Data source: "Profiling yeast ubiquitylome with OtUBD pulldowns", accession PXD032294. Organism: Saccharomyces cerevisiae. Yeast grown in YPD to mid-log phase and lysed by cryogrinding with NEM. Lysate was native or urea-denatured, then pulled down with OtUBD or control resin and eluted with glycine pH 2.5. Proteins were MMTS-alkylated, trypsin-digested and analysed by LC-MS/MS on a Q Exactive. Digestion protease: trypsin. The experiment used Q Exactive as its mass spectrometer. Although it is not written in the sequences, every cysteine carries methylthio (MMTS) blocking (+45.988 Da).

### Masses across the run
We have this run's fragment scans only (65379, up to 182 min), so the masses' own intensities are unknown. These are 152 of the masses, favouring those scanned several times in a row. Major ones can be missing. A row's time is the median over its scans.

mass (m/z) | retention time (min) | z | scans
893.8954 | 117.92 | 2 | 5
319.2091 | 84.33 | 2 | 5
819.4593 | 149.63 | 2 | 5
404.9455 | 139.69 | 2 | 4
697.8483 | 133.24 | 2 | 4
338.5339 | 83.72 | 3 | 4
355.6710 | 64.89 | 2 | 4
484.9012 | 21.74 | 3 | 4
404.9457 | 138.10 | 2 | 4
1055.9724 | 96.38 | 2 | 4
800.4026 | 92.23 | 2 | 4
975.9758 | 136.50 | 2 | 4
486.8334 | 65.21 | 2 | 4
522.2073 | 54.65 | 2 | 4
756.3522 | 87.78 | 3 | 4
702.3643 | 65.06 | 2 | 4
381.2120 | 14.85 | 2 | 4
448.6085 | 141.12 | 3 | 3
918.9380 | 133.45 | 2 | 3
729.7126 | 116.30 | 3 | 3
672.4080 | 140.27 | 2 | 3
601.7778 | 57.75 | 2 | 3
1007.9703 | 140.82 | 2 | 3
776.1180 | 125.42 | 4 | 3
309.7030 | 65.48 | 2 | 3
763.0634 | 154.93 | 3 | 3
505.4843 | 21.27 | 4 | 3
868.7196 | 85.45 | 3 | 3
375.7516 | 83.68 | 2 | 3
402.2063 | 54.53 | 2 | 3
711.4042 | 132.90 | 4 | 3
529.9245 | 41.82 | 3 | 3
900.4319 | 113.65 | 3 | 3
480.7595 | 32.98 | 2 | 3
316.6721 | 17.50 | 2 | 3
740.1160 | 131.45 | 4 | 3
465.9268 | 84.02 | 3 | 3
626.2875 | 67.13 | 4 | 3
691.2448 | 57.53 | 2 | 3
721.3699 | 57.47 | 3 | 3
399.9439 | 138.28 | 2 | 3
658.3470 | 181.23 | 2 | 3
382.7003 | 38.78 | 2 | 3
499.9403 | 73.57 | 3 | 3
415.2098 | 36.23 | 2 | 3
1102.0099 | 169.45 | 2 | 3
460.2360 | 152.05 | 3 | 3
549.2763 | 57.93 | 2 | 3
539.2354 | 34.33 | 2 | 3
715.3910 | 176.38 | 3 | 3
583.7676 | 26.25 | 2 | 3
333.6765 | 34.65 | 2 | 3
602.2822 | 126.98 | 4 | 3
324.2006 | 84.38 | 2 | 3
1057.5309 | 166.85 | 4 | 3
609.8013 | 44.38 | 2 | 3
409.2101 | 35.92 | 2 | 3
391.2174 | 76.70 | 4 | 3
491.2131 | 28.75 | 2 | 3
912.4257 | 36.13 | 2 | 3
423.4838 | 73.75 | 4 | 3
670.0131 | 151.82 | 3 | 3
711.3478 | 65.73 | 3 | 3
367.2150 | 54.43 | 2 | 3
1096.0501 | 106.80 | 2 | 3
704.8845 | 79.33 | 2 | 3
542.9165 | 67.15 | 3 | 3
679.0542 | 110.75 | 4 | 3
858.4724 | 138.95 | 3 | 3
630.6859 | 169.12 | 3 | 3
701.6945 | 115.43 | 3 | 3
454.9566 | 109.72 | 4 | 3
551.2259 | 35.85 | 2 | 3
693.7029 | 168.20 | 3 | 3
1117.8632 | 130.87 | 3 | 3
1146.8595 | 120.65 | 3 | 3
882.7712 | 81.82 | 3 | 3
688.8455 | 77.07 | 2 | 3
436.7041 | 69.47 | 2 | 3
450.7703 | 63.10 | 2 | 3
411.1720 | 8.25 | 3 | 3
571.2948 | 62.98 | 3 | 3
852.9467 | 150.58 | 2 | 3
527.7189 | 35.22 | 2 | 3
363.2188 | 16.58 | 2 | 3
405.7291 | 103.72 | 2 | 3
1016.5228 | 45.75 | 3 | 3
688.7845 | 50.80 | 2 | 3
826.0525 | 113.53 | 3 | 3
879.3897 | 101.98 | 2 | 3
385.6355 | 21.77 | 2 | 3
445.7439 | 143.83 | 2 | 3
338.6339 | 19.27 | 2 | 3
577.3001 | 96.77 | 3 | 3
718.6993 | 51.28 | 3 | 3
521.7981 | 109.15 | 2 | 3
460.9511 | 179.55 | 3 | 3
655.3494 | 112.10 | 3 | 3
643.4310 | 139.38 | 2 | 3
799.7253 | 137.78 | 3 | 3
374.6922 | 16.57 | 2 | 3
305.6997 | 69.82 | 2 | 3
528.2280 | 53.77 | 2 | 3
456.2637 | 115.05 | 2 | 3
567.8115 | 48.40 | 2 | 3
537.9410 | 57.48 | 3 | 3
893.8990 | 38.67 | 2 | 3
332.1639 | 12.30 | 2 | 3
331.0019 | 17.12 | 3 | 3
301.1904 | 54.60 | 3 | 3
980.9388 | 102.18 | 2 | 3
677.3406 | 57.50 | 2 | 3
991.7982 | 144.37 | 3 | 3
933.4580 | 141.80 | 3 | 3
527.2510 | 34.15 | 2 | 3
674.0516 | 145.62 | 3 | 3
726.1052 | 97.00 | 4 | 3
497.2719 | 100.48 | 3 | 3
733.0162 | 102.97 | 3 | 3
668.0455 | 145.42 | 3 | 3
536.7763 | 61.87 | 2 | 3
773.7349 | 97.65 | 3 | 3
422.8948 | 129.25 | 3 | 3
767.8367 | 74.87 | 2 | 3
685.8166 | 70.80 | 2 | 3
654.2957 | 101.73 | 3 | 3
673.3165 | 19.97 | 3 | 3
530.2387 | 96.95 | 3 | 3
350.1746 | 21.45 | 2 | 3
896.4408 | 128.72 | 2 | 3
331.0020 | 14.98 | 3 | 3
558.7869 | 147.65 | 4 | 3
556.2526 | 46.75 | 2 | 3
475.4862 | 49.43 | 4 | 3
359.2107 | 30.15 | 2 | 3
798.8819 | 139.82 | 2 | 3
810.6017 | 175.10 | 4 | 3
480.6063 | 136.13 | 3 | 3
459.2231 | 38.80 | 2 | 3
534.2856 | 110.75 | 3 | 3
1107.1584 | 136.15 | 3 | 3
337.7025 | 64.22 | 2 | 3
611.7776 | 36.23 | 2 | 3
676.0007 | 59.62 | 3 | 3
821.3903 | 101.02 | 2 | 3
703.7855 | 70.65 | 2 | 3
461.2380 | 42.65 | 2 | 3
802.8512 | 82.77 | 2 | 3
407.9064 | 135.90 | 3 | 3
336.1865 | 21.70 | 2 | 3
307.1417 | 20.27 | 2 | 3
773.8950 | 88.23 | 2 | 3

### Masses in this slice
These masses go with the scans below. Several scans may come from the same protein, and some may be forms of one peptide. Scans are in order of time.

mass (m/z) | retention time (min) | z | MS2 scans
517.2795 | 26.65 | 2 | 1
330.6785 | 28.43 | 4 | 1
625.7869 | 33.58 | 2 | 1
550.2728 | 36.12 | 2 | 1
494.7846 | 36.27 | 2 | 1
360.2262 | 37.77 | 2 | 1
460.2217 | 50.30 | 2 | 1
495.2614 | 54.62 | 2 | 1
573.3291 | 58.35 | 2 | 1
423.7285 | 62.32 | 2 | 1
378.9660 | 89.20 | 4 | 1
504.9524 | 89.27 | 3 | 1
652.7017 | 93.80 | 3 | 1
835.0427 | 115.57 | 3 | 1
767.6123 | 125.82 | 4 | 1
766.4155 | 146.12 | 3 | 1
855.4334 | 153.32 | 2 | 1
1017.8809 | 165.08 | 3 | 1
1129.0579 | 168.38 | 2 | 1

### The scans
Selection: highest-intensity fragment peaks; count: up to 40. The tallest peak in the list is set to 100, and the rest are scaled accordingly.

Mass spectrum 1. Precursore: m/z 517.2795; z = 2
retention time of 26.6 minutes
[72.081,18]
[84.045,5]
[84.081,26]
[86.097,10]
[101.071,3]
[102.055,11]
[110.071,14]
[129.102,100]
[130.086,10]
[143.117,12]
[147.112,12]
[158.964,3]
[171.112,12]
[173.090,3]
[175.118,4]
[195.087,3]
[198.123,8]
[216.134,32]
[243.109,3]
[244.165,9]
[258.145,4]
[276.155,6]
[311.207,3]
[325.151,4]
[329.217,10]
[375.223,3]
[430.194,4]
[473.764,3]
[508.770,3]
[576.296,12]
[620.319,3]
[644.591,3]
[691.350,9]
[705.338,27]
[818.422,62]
Ranking:
* SKIESNVEK [99%]
Fragment ions: 147.112 -> y(1) | 276.155 -> y(2) | 375.223 -> y(3) | 576.296 -> y(5) | 705.338 -> y(6) | 818.422 -> y(7) | 473.764 -> y(8)^2+ | 216.134 -> b(2) | 329.217 -> b(3) | 129.102 -> y(1)-H2O | 130.086 -> y(1)-NH3 | 258.145 -> y(2)-H2O | 198.123 -> b(2)-H2O | 311.207 -> b(3)-H2O | 508.770 -> precursor-NH3^2+ | 430.194 -> internal ESNV | 72.081 -> V immonium | 84.045 -> E-H2O immonium | 84.081 -> K-NH3 immonium | 86.097 -> L/I immonium | 102.055 -> E immonium

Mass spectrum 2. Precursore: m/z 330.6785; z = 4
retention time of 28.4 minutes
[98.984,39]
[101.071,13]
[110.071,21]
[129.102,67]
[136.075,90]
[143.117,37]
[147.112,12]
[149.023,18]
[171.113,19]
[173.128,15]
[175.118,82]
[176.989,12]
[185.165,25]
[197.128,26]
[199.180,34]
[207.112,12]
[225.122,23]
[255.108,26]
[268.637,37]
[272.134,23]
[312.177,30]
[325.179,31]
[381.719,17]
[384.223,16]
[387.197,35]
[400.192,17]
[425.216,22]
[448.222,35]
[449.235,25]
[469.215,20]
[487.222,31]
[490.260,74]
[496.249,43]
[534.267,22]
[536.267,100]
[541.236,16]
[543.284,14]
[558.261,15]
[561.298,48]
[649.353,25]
Ranking:
* DRQSAIISHHR [99%]
Fragment ions: 175.118 -> y(1) | 312.177 -> y(2) | 449.235 -> y(3) | 225.122 -> y(3)^2+ | 536.267 -> y(4) | 268.637 -> y(4)^2+ | 649.353 -> y(5) | 325.179 -> y(5)^2+ | 381.719 -> y(6)^2+ | 272.134 -> b(2) | 400.192 -> b(3) | 487.222 -> b(4) | 558.261 -> b(5) | 255.108 -> b(2)-NH3 | 469.215 -> b(4)-H2O | 541.236 -> b(5)-NH3 | 496.249 -> b(9)-NH3^2+ | 101.071 -> Q immonium | 110.071 -> H immonium

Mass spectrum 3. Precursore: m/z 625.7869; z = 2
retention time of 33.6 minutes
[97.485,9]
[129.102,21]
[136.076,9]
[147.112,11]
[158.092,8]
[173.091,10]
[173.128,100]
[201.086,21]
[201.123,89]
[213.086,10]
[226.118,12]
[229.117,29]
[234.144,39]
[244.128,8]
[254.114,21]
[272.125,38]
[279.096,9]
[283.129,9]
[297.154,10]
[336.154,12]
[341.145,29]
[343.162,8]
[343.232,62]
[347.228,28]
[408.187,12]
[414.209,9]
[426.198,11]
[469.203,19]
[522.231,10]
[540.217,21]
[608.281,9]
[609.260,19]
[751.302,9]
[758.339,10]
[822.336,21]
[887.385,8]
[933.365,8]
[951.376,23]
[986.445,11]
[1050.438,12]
Ranking:
* SIVEANN(deam)NM(ox)NK [55%]
* SIVEAN(deam)NNM(ox)NK [40%]
Too few site-determining ions to place the modification firmly.
Fragment ions (top candidate): 147.112 -> y(1) | 408.187 -> y(3) | 522.231 -> y(4) | 751.302 -> y(6) | 822.336 -> y(7) | 951.376 -> y(8) | 1050.438 -> y(9) | 201.123 -> b(2) | 129.102 -> y(1)-H2O | 244.128 -> y(2)-NH3 | 758.339 -> y(7)-CH4SO | 887.385 -> y(8)-CH4SO | 933.365 -> y(8)-H2O | 986.445 -> y(9)-CH4SO | 173.128 -> a(2)

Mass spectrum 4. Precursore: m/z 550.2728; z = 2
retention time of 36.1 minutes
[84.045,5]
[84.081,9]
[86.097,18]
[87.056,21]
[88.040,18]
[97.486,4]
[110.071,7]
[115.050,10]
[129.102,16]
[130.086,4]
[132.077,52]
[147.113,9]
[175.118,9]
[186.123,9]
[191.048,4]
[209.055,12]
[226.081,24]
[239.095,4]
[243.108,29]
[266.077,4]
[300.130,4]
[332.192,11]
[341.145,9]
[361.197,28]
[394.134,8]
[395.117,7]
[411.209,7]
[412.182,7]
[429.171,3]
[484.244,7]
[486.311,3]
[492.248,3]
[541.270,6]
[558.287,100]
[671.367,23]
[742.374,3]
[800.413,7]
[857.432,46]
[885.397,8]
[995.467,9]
Ranking:
* NQGELPENAK [99%]
Fragment ions: 147.113 -> y(1) | 332.192 -> y(3) | 558.287 -> y(5) | 671.367 -> y(6) | 800.413 -> y(7) | 857.432 -> y(8) | 243.108 -> b(2) | 300.130 -> b(3) | 429.171 -> b(4) | 129.102 -> y(1)-H2O | 130.086 -> y(1)-NH3 | 484.244 -> y(9)-H2O^2+ | 226.081 -> b(2)-NH3 | 87.056 -> a(1) | 541.270 -> precursor-H2O^2+ | 341.145 -> internal PEN | 412.182 -> internal PENA | 84.045 -> E-H2O immonium | 84.081 -> K-NH3 immonium | 86.097 -> L/I immonium

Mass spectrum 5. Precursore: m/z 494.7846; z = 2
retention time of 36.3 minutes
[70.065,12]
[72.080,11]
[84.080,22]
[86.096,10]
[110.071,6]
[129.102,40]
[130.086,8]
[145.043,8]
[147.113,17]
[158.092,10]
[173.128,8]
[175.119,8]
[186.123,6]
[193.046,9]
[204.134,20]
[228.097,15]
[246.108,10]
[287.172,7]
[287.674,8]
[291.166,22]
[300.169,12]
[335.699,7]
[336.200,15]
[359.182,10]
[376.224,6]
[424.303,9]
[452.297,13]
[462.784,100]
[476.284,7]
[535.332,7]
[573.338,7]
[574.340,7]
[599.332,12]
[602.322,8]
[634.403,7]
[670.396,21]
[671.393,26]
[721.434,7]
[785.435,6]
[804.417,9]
Ranking:
* RVPVM(ox)VSGK [99%]
Fragment ions: 147.113 -> y(1) | 204.134 -> y(2) | 291.166 -> y(3) | 452.297 -> b(4) | 599.332 -> b(5) | 300.169 -> b(5)^2+ | 785.435 -> b(7) | 129.102 -> y(1)-H2O | 130.086 -> y(1)-NH3 | 186.123 -> y(2)-H2O | 336.200 -> b(3)-NH3 | 535.332 -> b(5)-CH4SO | 634.403 -> b(6)-CH4SO | 721.434 -> b(7)-CH4SO | 424.303 -> a(4) | 462.784 -> precursor-CH4SO^2+ | 70.065 -> P immonium | 72.080 -> V immonium | 84.080 -> K-NH3 immonium

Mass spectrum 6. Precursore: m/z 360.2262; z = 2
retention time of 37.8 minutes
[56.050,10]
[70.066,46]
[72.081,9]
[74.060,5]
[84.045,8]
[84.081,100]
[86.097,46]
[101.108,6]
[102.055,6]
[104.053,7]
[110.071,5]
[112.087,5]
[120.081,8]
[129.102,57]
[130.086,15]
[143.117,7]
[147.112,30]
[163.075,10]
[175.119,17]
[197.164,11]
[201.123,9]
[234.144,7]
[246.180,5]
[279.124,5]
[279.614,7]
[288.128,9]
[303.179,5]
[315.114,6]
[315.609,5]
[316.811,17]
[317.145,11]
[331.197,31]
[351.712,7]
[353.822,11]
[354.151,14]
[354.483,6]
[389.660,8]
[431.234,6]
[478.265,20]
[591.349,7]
Ranking: unknown

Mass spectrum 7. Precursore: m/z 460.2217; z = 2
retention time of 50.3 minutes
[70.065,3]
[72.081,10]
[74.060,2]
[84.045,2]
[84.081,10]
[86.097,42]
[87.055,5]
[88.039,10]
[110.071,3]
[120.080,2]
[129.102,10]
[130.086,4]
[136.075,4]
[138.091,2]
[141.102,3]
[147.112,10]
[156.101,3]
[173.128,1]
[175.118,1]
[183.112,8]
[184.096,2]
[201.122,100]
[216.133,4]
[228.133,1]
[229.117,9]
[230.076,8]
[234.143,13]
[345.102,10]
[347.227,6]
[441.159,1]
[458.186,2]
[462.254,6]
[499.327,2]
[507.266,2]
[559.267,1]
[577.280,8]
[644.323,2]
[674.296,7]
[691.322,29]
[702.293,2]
Ranking:
* DLNDDLSK [99%]
Fragment ions: 147.112 -> y(1) | 234.143 -> y(2) | 347.227 -> y(3) | 462.254 -> y(4) | 577.280 -> y(5) | 691.322 -> y(6) | 229.117 -> b(2) | 458.186 -> b(4) | 129.102 -> y(1)-H2O | 130.086 -> y(1)-NH3 | 216.133 -> y(2)-H2O | 559.267 -> y(5)-H2O | 674.296 -> y(6)-NH3 | 441.159 -> b(4)-NH3 | 88.039 -> a(1) | 201.122 -> a(2) | 228.133 -> internal LN | 230.076 -> internal ND | 345.102 -> internal NDD | 84.081 -> K-NH3 immonium | 86.097 -> L/I immonium | 87.055 -> N immonium

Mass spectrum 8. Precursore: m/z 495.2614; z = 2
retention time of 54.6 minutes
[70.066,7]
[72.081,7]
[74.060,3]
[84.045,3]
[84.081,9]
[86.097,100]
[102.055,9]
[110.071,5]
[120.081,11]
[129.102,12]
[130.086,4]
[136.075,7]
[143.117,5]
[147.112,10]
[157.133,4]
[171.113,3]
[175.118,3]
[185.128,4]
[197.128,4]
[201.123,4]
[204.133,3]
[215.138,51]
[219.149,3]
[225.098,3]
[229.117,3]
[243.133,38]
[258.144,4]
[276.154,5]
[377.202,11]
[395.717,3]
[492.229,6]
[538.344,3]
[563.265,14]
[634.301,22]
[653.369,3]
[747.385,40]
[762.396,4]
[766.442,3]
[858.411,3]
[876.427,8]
Ranking:
* LELAADTEK [99%]
Fragment ions: 147.112 -> y(1) | 276.154 -> y(2) | 377.202 -> y(3) | 492.229 -> y(4) | 563.265 -> y(5) | 634.301 -> y(6) | 747.385 -> y(7) | 876.427 -> y(8) | 243.133 -> b(2) | 129.102 -> y(1)-H2O | 130.086 -> y(1)-NH3 | 258.144 -> y(2)-H2O | 858.411 -> y(8)-H2O | 215.138 -> a(2) | 157.133 -> internal LA-CO | 185.128 -> internal LA | 74.060 -> T immonium | 84.045 -> E-H2O immonium | 84.081 -> K-NH3 immonium | 86.097 -> L/I immonium | 102.055 -> E immonium

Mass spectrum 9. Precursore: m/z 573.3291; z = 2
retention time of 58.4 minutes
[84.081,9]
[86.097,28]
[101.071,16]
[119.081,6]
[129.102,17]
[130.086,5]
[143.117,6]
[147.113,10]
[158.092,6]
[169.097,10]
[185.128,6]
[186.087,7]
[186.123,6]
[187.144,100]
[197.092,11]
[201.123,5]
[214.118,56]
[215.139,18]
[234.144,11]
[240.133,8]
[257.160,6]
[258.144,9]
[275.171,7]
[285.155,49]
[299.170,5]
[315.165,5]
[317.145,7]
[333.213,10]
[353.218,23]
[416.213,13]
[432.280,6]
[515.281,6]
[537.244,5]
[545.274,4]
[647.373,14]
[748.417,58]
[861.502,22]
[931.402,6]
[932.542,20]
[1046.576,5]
Ranking:
* VNAITSQVVSK [99%]
Fragment ions: 147.113 -> y(1) | 234.144 -> y(2) | 333.213 -> y(3) | 432.280 -> y(4) | 647.373 -> y(6) | 748.417 -> y(7) | 861.502 -> y(8) | 932.542 -> y(9) | 1046.576 -> y(10) | 214.118 -> b(2) | 285.155 -> b(3) | 129.102 -> y(1)-H2O | 130.086 -> y(1)-NH3 | 515.281 -> y(10)-NH3^2+ | 197.092 -> b(2)-NH3 | 186.123 -> a(2) | 257.160 -> a(3) | 158.092 -> internal NA-CO | 185.128 -> internal AI | 186.087 -> internal NA | 187.144 -> internal IT-CO | 215.139 -> internal IT | 299.170 -> internal NAI | 315.165 -> internal SQV | 317.145 -> internal TSQ | 416.213 -> internal TSQV | 84.081 -> K-NH3 immonium | 86.097 -> L/I immonium | 101.071 -> Q immonium

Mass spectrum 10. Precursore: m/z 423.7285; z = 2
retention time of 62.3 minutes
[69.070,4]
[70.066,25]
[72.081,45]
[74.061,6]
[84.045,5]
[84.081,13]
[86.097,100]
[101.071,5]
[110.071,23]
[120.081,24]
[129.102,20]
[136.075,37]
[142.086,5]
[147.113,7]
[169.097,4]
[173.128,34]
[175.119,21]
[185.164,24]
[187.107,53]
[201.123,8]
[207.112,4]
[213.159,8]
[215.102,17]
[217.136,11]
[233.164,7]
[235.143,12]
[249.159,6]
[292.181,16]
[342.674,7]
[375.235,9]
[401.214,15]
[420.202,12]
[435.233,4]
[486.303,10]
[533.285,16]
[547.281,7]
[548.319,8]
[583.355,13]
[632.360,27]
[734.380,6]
Ranking:
* DVVLMNR [95%]
Fragment ions: 175.119 -> y(1) | 420.202 -> y(3) | 533.285 -> y(4) | 632.360 -> y(5) | 215.102 -> b(2) | 187.107 -> a(2) | 185.164 -> internal VL-CO | 213.159 -> internal VL | 72.081 -> V immonium | 86.097 -> L/I immonium

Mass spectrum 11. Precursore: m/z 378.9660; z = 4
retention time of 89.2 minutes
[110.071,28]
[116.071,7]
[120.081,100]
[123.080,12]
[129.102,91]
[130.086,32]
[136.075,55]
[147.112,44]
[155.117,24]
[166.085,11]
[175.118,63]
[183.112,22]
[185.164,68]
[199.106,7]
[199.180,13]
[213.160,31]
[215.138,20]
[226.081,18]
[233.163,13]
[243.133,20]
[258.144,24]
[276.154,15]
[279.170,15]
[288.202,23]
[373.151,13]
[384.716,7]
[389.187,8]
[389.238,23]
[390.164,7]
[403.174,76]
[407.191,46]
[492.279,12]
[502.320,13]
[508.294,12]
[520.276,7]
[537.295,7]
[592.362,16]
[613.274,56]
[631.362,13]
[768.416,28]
Ranking:
* IENFIKHEILEK [99%]
Fragment ions: 147.112 -> y(1) | 276.154 -> y(2) | 389.238 -> y(3) | 502.320 -> y(4) | 631.362 -> y(5) | 768.416 -> y(6) | 384.716 -> y(6)^2+ | 243.133 -> b(2) | 129.102 -> y(1)-H2O | 130.086 -> y(1)-NH3 | 258.144 -> y(2)-H2O | 215.138 -> a(2) | 110.071 -> H immonium | 120.081 -> F immonium

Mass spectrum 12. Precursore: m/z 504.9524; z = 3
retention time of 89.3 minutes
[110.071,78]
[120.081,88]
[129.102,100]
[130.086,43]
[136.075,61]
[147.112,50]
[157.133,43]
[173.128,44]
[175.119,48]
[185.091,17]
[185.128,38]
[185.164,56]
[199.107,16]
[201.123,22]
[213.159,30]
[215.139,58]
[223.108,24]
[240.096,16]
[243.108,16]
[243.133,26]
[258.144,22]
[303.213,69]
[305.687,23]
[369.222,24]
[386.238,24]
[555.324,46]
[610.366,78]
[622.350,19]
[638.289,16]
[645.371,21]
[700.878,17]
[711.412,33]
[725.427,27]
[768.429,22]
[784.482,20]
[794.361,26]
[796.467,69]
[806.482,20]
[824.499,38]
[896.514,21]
The same neutral mass as scan 11, at another charge and at about the same time. The peaks in common include that scan's b(2), y(1) and y(6).
Ranking:
* IENFIKHEILEK [90%]
Fragment ions: 147.112 -> y(1) | 768.429 -> y(6) | 896.514 -> y(7) | 243.133 -> b(2) | 129.102 -> y(1)-H2O | 130.086 -> y(1)-NH3 | 258.144 -> y(2)-H2O | 215.139 -> a(2) | 110.071 -> H immonium | 120.081 -> F immonium

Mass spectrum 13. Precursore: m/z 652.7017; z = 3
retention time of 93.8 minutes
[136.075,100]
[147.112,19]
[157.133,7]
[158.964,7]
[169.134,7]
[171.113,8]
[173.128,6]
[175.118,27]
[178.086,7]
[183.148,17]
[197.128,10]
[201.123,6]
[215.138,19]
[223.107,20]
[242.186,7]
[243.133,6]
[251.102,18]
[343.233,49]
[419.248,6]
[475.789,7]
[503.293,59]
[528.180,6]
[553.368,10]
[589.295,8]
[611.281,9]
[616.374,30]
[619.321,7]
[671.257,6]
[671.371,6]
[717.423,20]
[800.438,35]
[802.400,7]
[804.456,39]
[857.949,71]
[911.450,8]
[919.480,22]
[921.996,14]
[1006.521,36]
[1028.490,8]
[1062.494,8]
Ranking:
* LKDNRPLLSDSTISQLR [99%]
Fragment ions: 175.118 -> y(1) | 503.293 -> y(4) | 616.374 -> y(5) | 717.423 -> y(6) | 804.456 -> y(7) | 919.480 -> y(8) | 1006.521 -> y(9) | 800.438 -> y(14)^2+ | 857.949 -> y(15)^2+ | 921.996 -> y(16)^2+ | 242.186 -> b(2) | 419.248 -> b(7)^2+ | 475.789 -> b(8)^2+ | 173.128 -> internal LS-CO | 197.128 -> internal TI-H2O | 201.123 -> internal LS | 215.138 -> internal TI

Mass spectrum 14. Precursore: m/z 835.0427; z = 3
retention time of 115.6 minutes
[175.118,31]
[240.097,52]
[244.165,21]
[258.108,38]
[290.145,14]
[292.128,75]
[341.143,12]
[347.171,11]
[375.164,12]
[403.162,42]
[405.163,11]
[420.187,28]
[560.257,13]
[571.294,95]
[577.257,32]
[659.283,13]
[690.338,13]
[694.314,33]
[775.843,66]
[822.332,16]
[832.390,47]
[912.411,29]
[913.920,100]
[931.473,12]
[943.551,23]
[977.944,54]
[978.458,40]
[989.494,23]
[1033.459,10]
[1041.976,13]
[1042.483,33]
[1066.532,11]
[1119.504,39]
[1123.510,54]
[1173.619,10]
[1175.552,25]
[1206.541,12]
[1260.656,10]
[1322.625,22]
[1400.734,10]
Ranking:
* EQYQQYIYGCIRPEDGHTTR [99%]
Fragment ions: 175.118 -> y(1) | 571.294 -> y(5) | 912.411 -> y(8) | 694.314 -> y(12)^2+ | 775.843 -> y(13)^2+ | 832.390 -> y(14)^2+ | 913.920 -> y(15)^2+ | 977.944 -> y(16)^2+ | 1041.976 -> y(17)^2+ | 1123.510 -> y(18)^2+ | 258.108 -> b(2) | 1033.459 -> y(17)-NH3^2+ | 240.097 -> b(2)-H2O | 403.162 -> b(3)-H2O | 659.283 -> b(5)-H2O | 822.332 -> b(6)-H2O | 292.128 -> internal QY | 420.187 -> internal QYQ

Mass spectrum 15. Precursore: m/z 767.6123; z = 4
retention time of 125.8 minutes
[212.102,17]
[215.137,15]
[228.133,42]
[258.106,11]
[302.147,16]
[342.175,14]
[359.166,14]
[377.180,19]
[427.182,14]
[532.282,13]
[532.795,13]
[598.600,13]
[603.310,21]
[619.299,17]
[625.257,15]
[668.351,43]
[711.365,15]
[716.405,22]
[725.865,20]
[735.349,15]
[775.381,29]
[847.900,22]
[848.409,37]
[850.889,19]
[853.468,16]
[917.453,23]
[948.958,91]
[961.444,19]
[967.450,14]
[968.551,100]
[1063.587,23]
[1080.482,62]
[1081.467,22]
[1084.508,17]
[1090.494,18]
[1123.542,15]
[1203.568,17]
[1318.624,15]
Ranking:
* SDDGIHLDLNYQDEN(deam)GNTPLHLAAAQSR selected as M+2 [90%]
Fragment ions: 532.282 -> y(5) | 603.310 -> y(6) | 716.405 -> y(7) | 853.468 -> y(8) | 1063.587 -> y(10) | 668.351 -> y(13)^2+ | 725.865 -> y(14)^2+ | 847.900 -> y(16)^2+ | 625.257 -> b(6) | 427.182 -> b(8)^2+ | 1080.482 -> b(10) | 342.175 -> internal AAAQ | 848.409 -> y(16)^2+ M+1

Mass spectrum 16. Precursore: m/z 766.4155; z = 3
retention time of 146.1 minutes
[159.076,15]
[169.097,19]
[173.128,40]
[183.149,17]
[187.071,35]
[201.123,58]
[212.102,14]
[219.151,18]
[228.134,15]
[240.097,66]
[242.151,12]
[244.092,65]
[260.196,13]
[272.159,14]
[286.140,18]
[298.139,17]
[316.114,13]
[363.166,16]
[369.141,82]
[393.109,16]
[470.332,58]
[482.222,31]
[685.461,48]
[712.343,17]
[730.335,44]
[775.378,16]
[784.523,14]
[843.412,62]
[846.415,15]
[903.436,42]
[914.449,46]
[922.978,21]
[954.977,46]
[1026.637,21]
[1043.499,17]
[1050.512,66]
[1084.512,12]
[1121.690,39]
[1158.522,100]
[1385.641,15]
Ranking:
* (ac)-SREDLSIAEDLNQVSKPLLK [99%]
Fragment ions: 260.196 -> y(2) | 470.332 -> y(4) | 685.461 -> y(6) | 784.523 -> y(7) | 1026.637 -> y(9) | 730.335 -> b(6) | 843.412 -> b(7) | 914.449 -> b(8) | 1043.499 -> b(9) | 1158.522 -> b(10) | 1385.641 -> b(12) | 1121.690 -> y(10)-H2O | 272.159 -> internal SIA | 316.114 -> internal AED

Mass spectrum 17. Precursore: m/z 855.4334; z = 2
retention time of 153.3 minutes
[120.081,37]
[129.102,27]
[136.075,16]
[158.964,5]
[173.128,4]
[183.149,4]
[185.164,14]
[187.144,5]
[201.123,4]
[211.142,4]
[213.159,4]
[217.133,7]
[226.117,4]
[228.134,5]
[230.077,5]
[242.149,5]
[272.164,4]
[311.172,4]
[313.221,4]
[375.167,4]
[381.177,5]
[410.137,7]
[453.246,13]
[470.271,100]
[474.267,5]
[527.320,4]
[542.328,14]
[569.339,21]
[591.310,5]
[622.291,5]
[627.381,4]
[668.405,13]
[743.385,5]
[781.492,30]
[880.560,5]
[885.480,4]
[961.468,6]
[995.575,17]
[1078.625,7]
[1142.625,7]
Ranking:
* ADSFFM(ox)DVLVVPPTR [99%]
Fragment ions: 470.271 -> y(4) | 569.339 -> y(5) | 668.405 -> y(6) | 781.492 -> y(7) | 880.560 -> y(8) | 995.575 -> y(9) | 1142.625 -> y(10) | 453.246 -> y(4)-NH3 | 1078.625 -> y(10)-CH4SO | 185.164 -> internal VL-CO | 213.159 -> internal VL | 410.137 -> internal FM(ox)D | 120.081 -> F immonium

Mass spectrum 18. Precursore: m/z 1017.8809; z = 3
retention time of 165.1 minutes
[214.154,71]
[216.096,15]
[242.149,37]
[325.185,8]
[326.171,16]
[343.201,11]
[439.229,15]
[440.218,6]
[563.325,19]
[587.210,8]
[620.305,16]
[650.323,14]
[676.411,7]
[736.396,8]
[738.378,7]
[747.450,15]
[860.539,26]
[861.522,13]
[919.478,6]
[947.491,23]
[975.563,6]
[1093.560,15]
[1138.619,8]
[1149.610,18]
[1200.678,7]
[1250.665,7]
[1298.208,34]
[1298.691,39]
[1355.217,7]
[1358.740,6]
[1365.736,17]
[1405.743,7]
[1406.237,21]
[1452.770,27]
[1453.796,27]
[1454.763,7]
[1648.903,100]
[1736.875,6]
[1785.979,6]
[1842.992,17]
Ranking:
* QITNPTVLDNLGHPVSGGLYDLALGAFLR [99%]
Fragment ions: 563.325 -> y(5) | 676.411 -> y(6) | 747.450 -> y(7) | 860.539 -> y(8) | 975.563 -> y(9) | 1138.619 -> y(10) | 1365.736 -> y(13) | 1452.770 -> y(14) | 1648.903 -> y(16) | 1785.979 -> y(17) | 1842.992 -> y(18) | 1149.610 -> y(22)^2+ | 1298.208 -> y(25)^2+ | 1355.217 -> y(26)^2+ | 1405.743 -> y(27)^2+ | 242.149 -> b(2) | 343.201 -> b(3) | 1453.796 -> y(28)-NH3^2+ | 325.185 -> b(3)-H2O | 326.171 -> b(3)-NH3 | 439.229 -> b(4)-H2O | 440.218 -> b(4)-NH3 | 736.396 -> b(7)-H2O | 214.154 -> a(2) | 216.096 -> internal TN | 1406.237 -> y(27)^2+ M+1

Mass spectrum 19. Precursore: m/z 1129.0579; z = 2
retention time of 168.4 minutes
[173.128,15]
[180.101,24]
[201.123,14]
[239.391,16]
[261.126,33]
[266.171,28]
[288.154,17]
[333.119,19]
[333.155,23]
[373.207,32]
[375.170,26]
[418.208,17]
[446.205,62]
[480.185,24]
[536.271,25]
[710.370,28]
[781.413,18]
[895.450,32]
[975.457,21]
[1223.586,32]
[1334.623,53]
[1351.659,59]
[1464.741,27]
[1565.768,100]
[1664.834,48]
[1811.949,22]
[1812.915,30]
Ranking:
* LM(ox)NAFVTIQNDVNAFIDSTK [99%]
Fragment ions: 710.370 -> y(6) | 781.413 -> y(7) | 895.450 -> y(8) | 1223.586 -> y(11) | 1351.659 -> y(12) | 1464.741 -> y(13) | 1565.768 -> y(14) | 1664.834 -> y(15) | 1811.949 -> y(16) | 261.126 -> b(2) | 375.170 -> b(3) | 446.205 -> b(4) | 1334.623 -> y(12)-NH3 | 418.208 -> a(4) | 173.128 -> internal VT-CO | 201.123 -> internal VT | 333.155 -> internal NAF

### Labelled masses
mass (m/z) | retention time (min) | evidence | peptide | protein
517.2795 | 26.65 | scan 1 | SKIESNVEK | OSH2
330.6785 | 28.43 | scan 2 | DRQSAIISHHR | RPA190
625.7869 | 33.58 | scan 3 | SIVEANN(deam)NM(ox)NK (site uncertain) | RPA190
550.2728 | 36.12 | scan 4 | NQGELPENAK | TIF11
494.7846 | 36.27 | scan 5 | RVPVM(ox)VSGK | RPA190
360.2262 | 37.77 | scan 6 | unknown | -
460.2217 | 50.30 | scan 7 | DLNDDLSK | RPA190
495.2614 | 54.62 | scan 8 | LELAADTEK | RPA190
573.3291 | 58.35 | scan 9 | VNAITSQVVSK | RPA190
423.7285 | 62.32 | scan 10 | DVVLMNR | RPA190
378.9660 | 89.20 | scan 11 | IENFIKHEILEK | PHO8
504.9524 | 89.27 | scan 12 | IENFIKHEILEK | PHO8
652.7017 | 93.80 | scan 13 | LKDNRPLLSDSTISQLR | LAG2
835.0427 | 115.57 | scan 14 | EQYQQYIYGCIRPEDGHTTR | RPA190
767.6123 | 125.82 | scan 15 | SDDGIHLDLNYQDEN(deam)GNTPLHLAAAQSR selected as M+2 | OSH2
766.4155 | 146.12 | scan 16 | (ac)-SREDLSIAEDLNQVSKPLLK | OSH2
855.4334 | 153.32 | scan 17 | ADSFFM(ox)DVLVVPPTR | RPA190
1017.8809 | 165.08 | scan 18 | QITNPTVLDNLGHPVSGGLYDLALGAFLR | RPA190
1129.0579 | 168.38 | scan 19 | LM(ox)NAFVTIQNDVNAFIDSTK | RPA190

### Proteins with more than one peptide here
- Scans 1, 15 and 16: 3 peptides of Oxysterol-binding protein homolog 2 (OSH2, Q12451). These scans cover residues 2-21, 92-119 and 795-803 of its 1283 residues.
- Scans 2, 3, 5, 7, 8, 9, 10, 14, 17, 18 and 19: 11 peptides of DNA-directed RNA polymerase I subunit RPA190 (RPA190, P10964). These scans cover residues 31-59, 352-366, 398-405, 423-442, 585-591, 690-709, 900-910, 956-964, 1431-1441, 1445-1455 and 1474-1482 of its 1664 residues.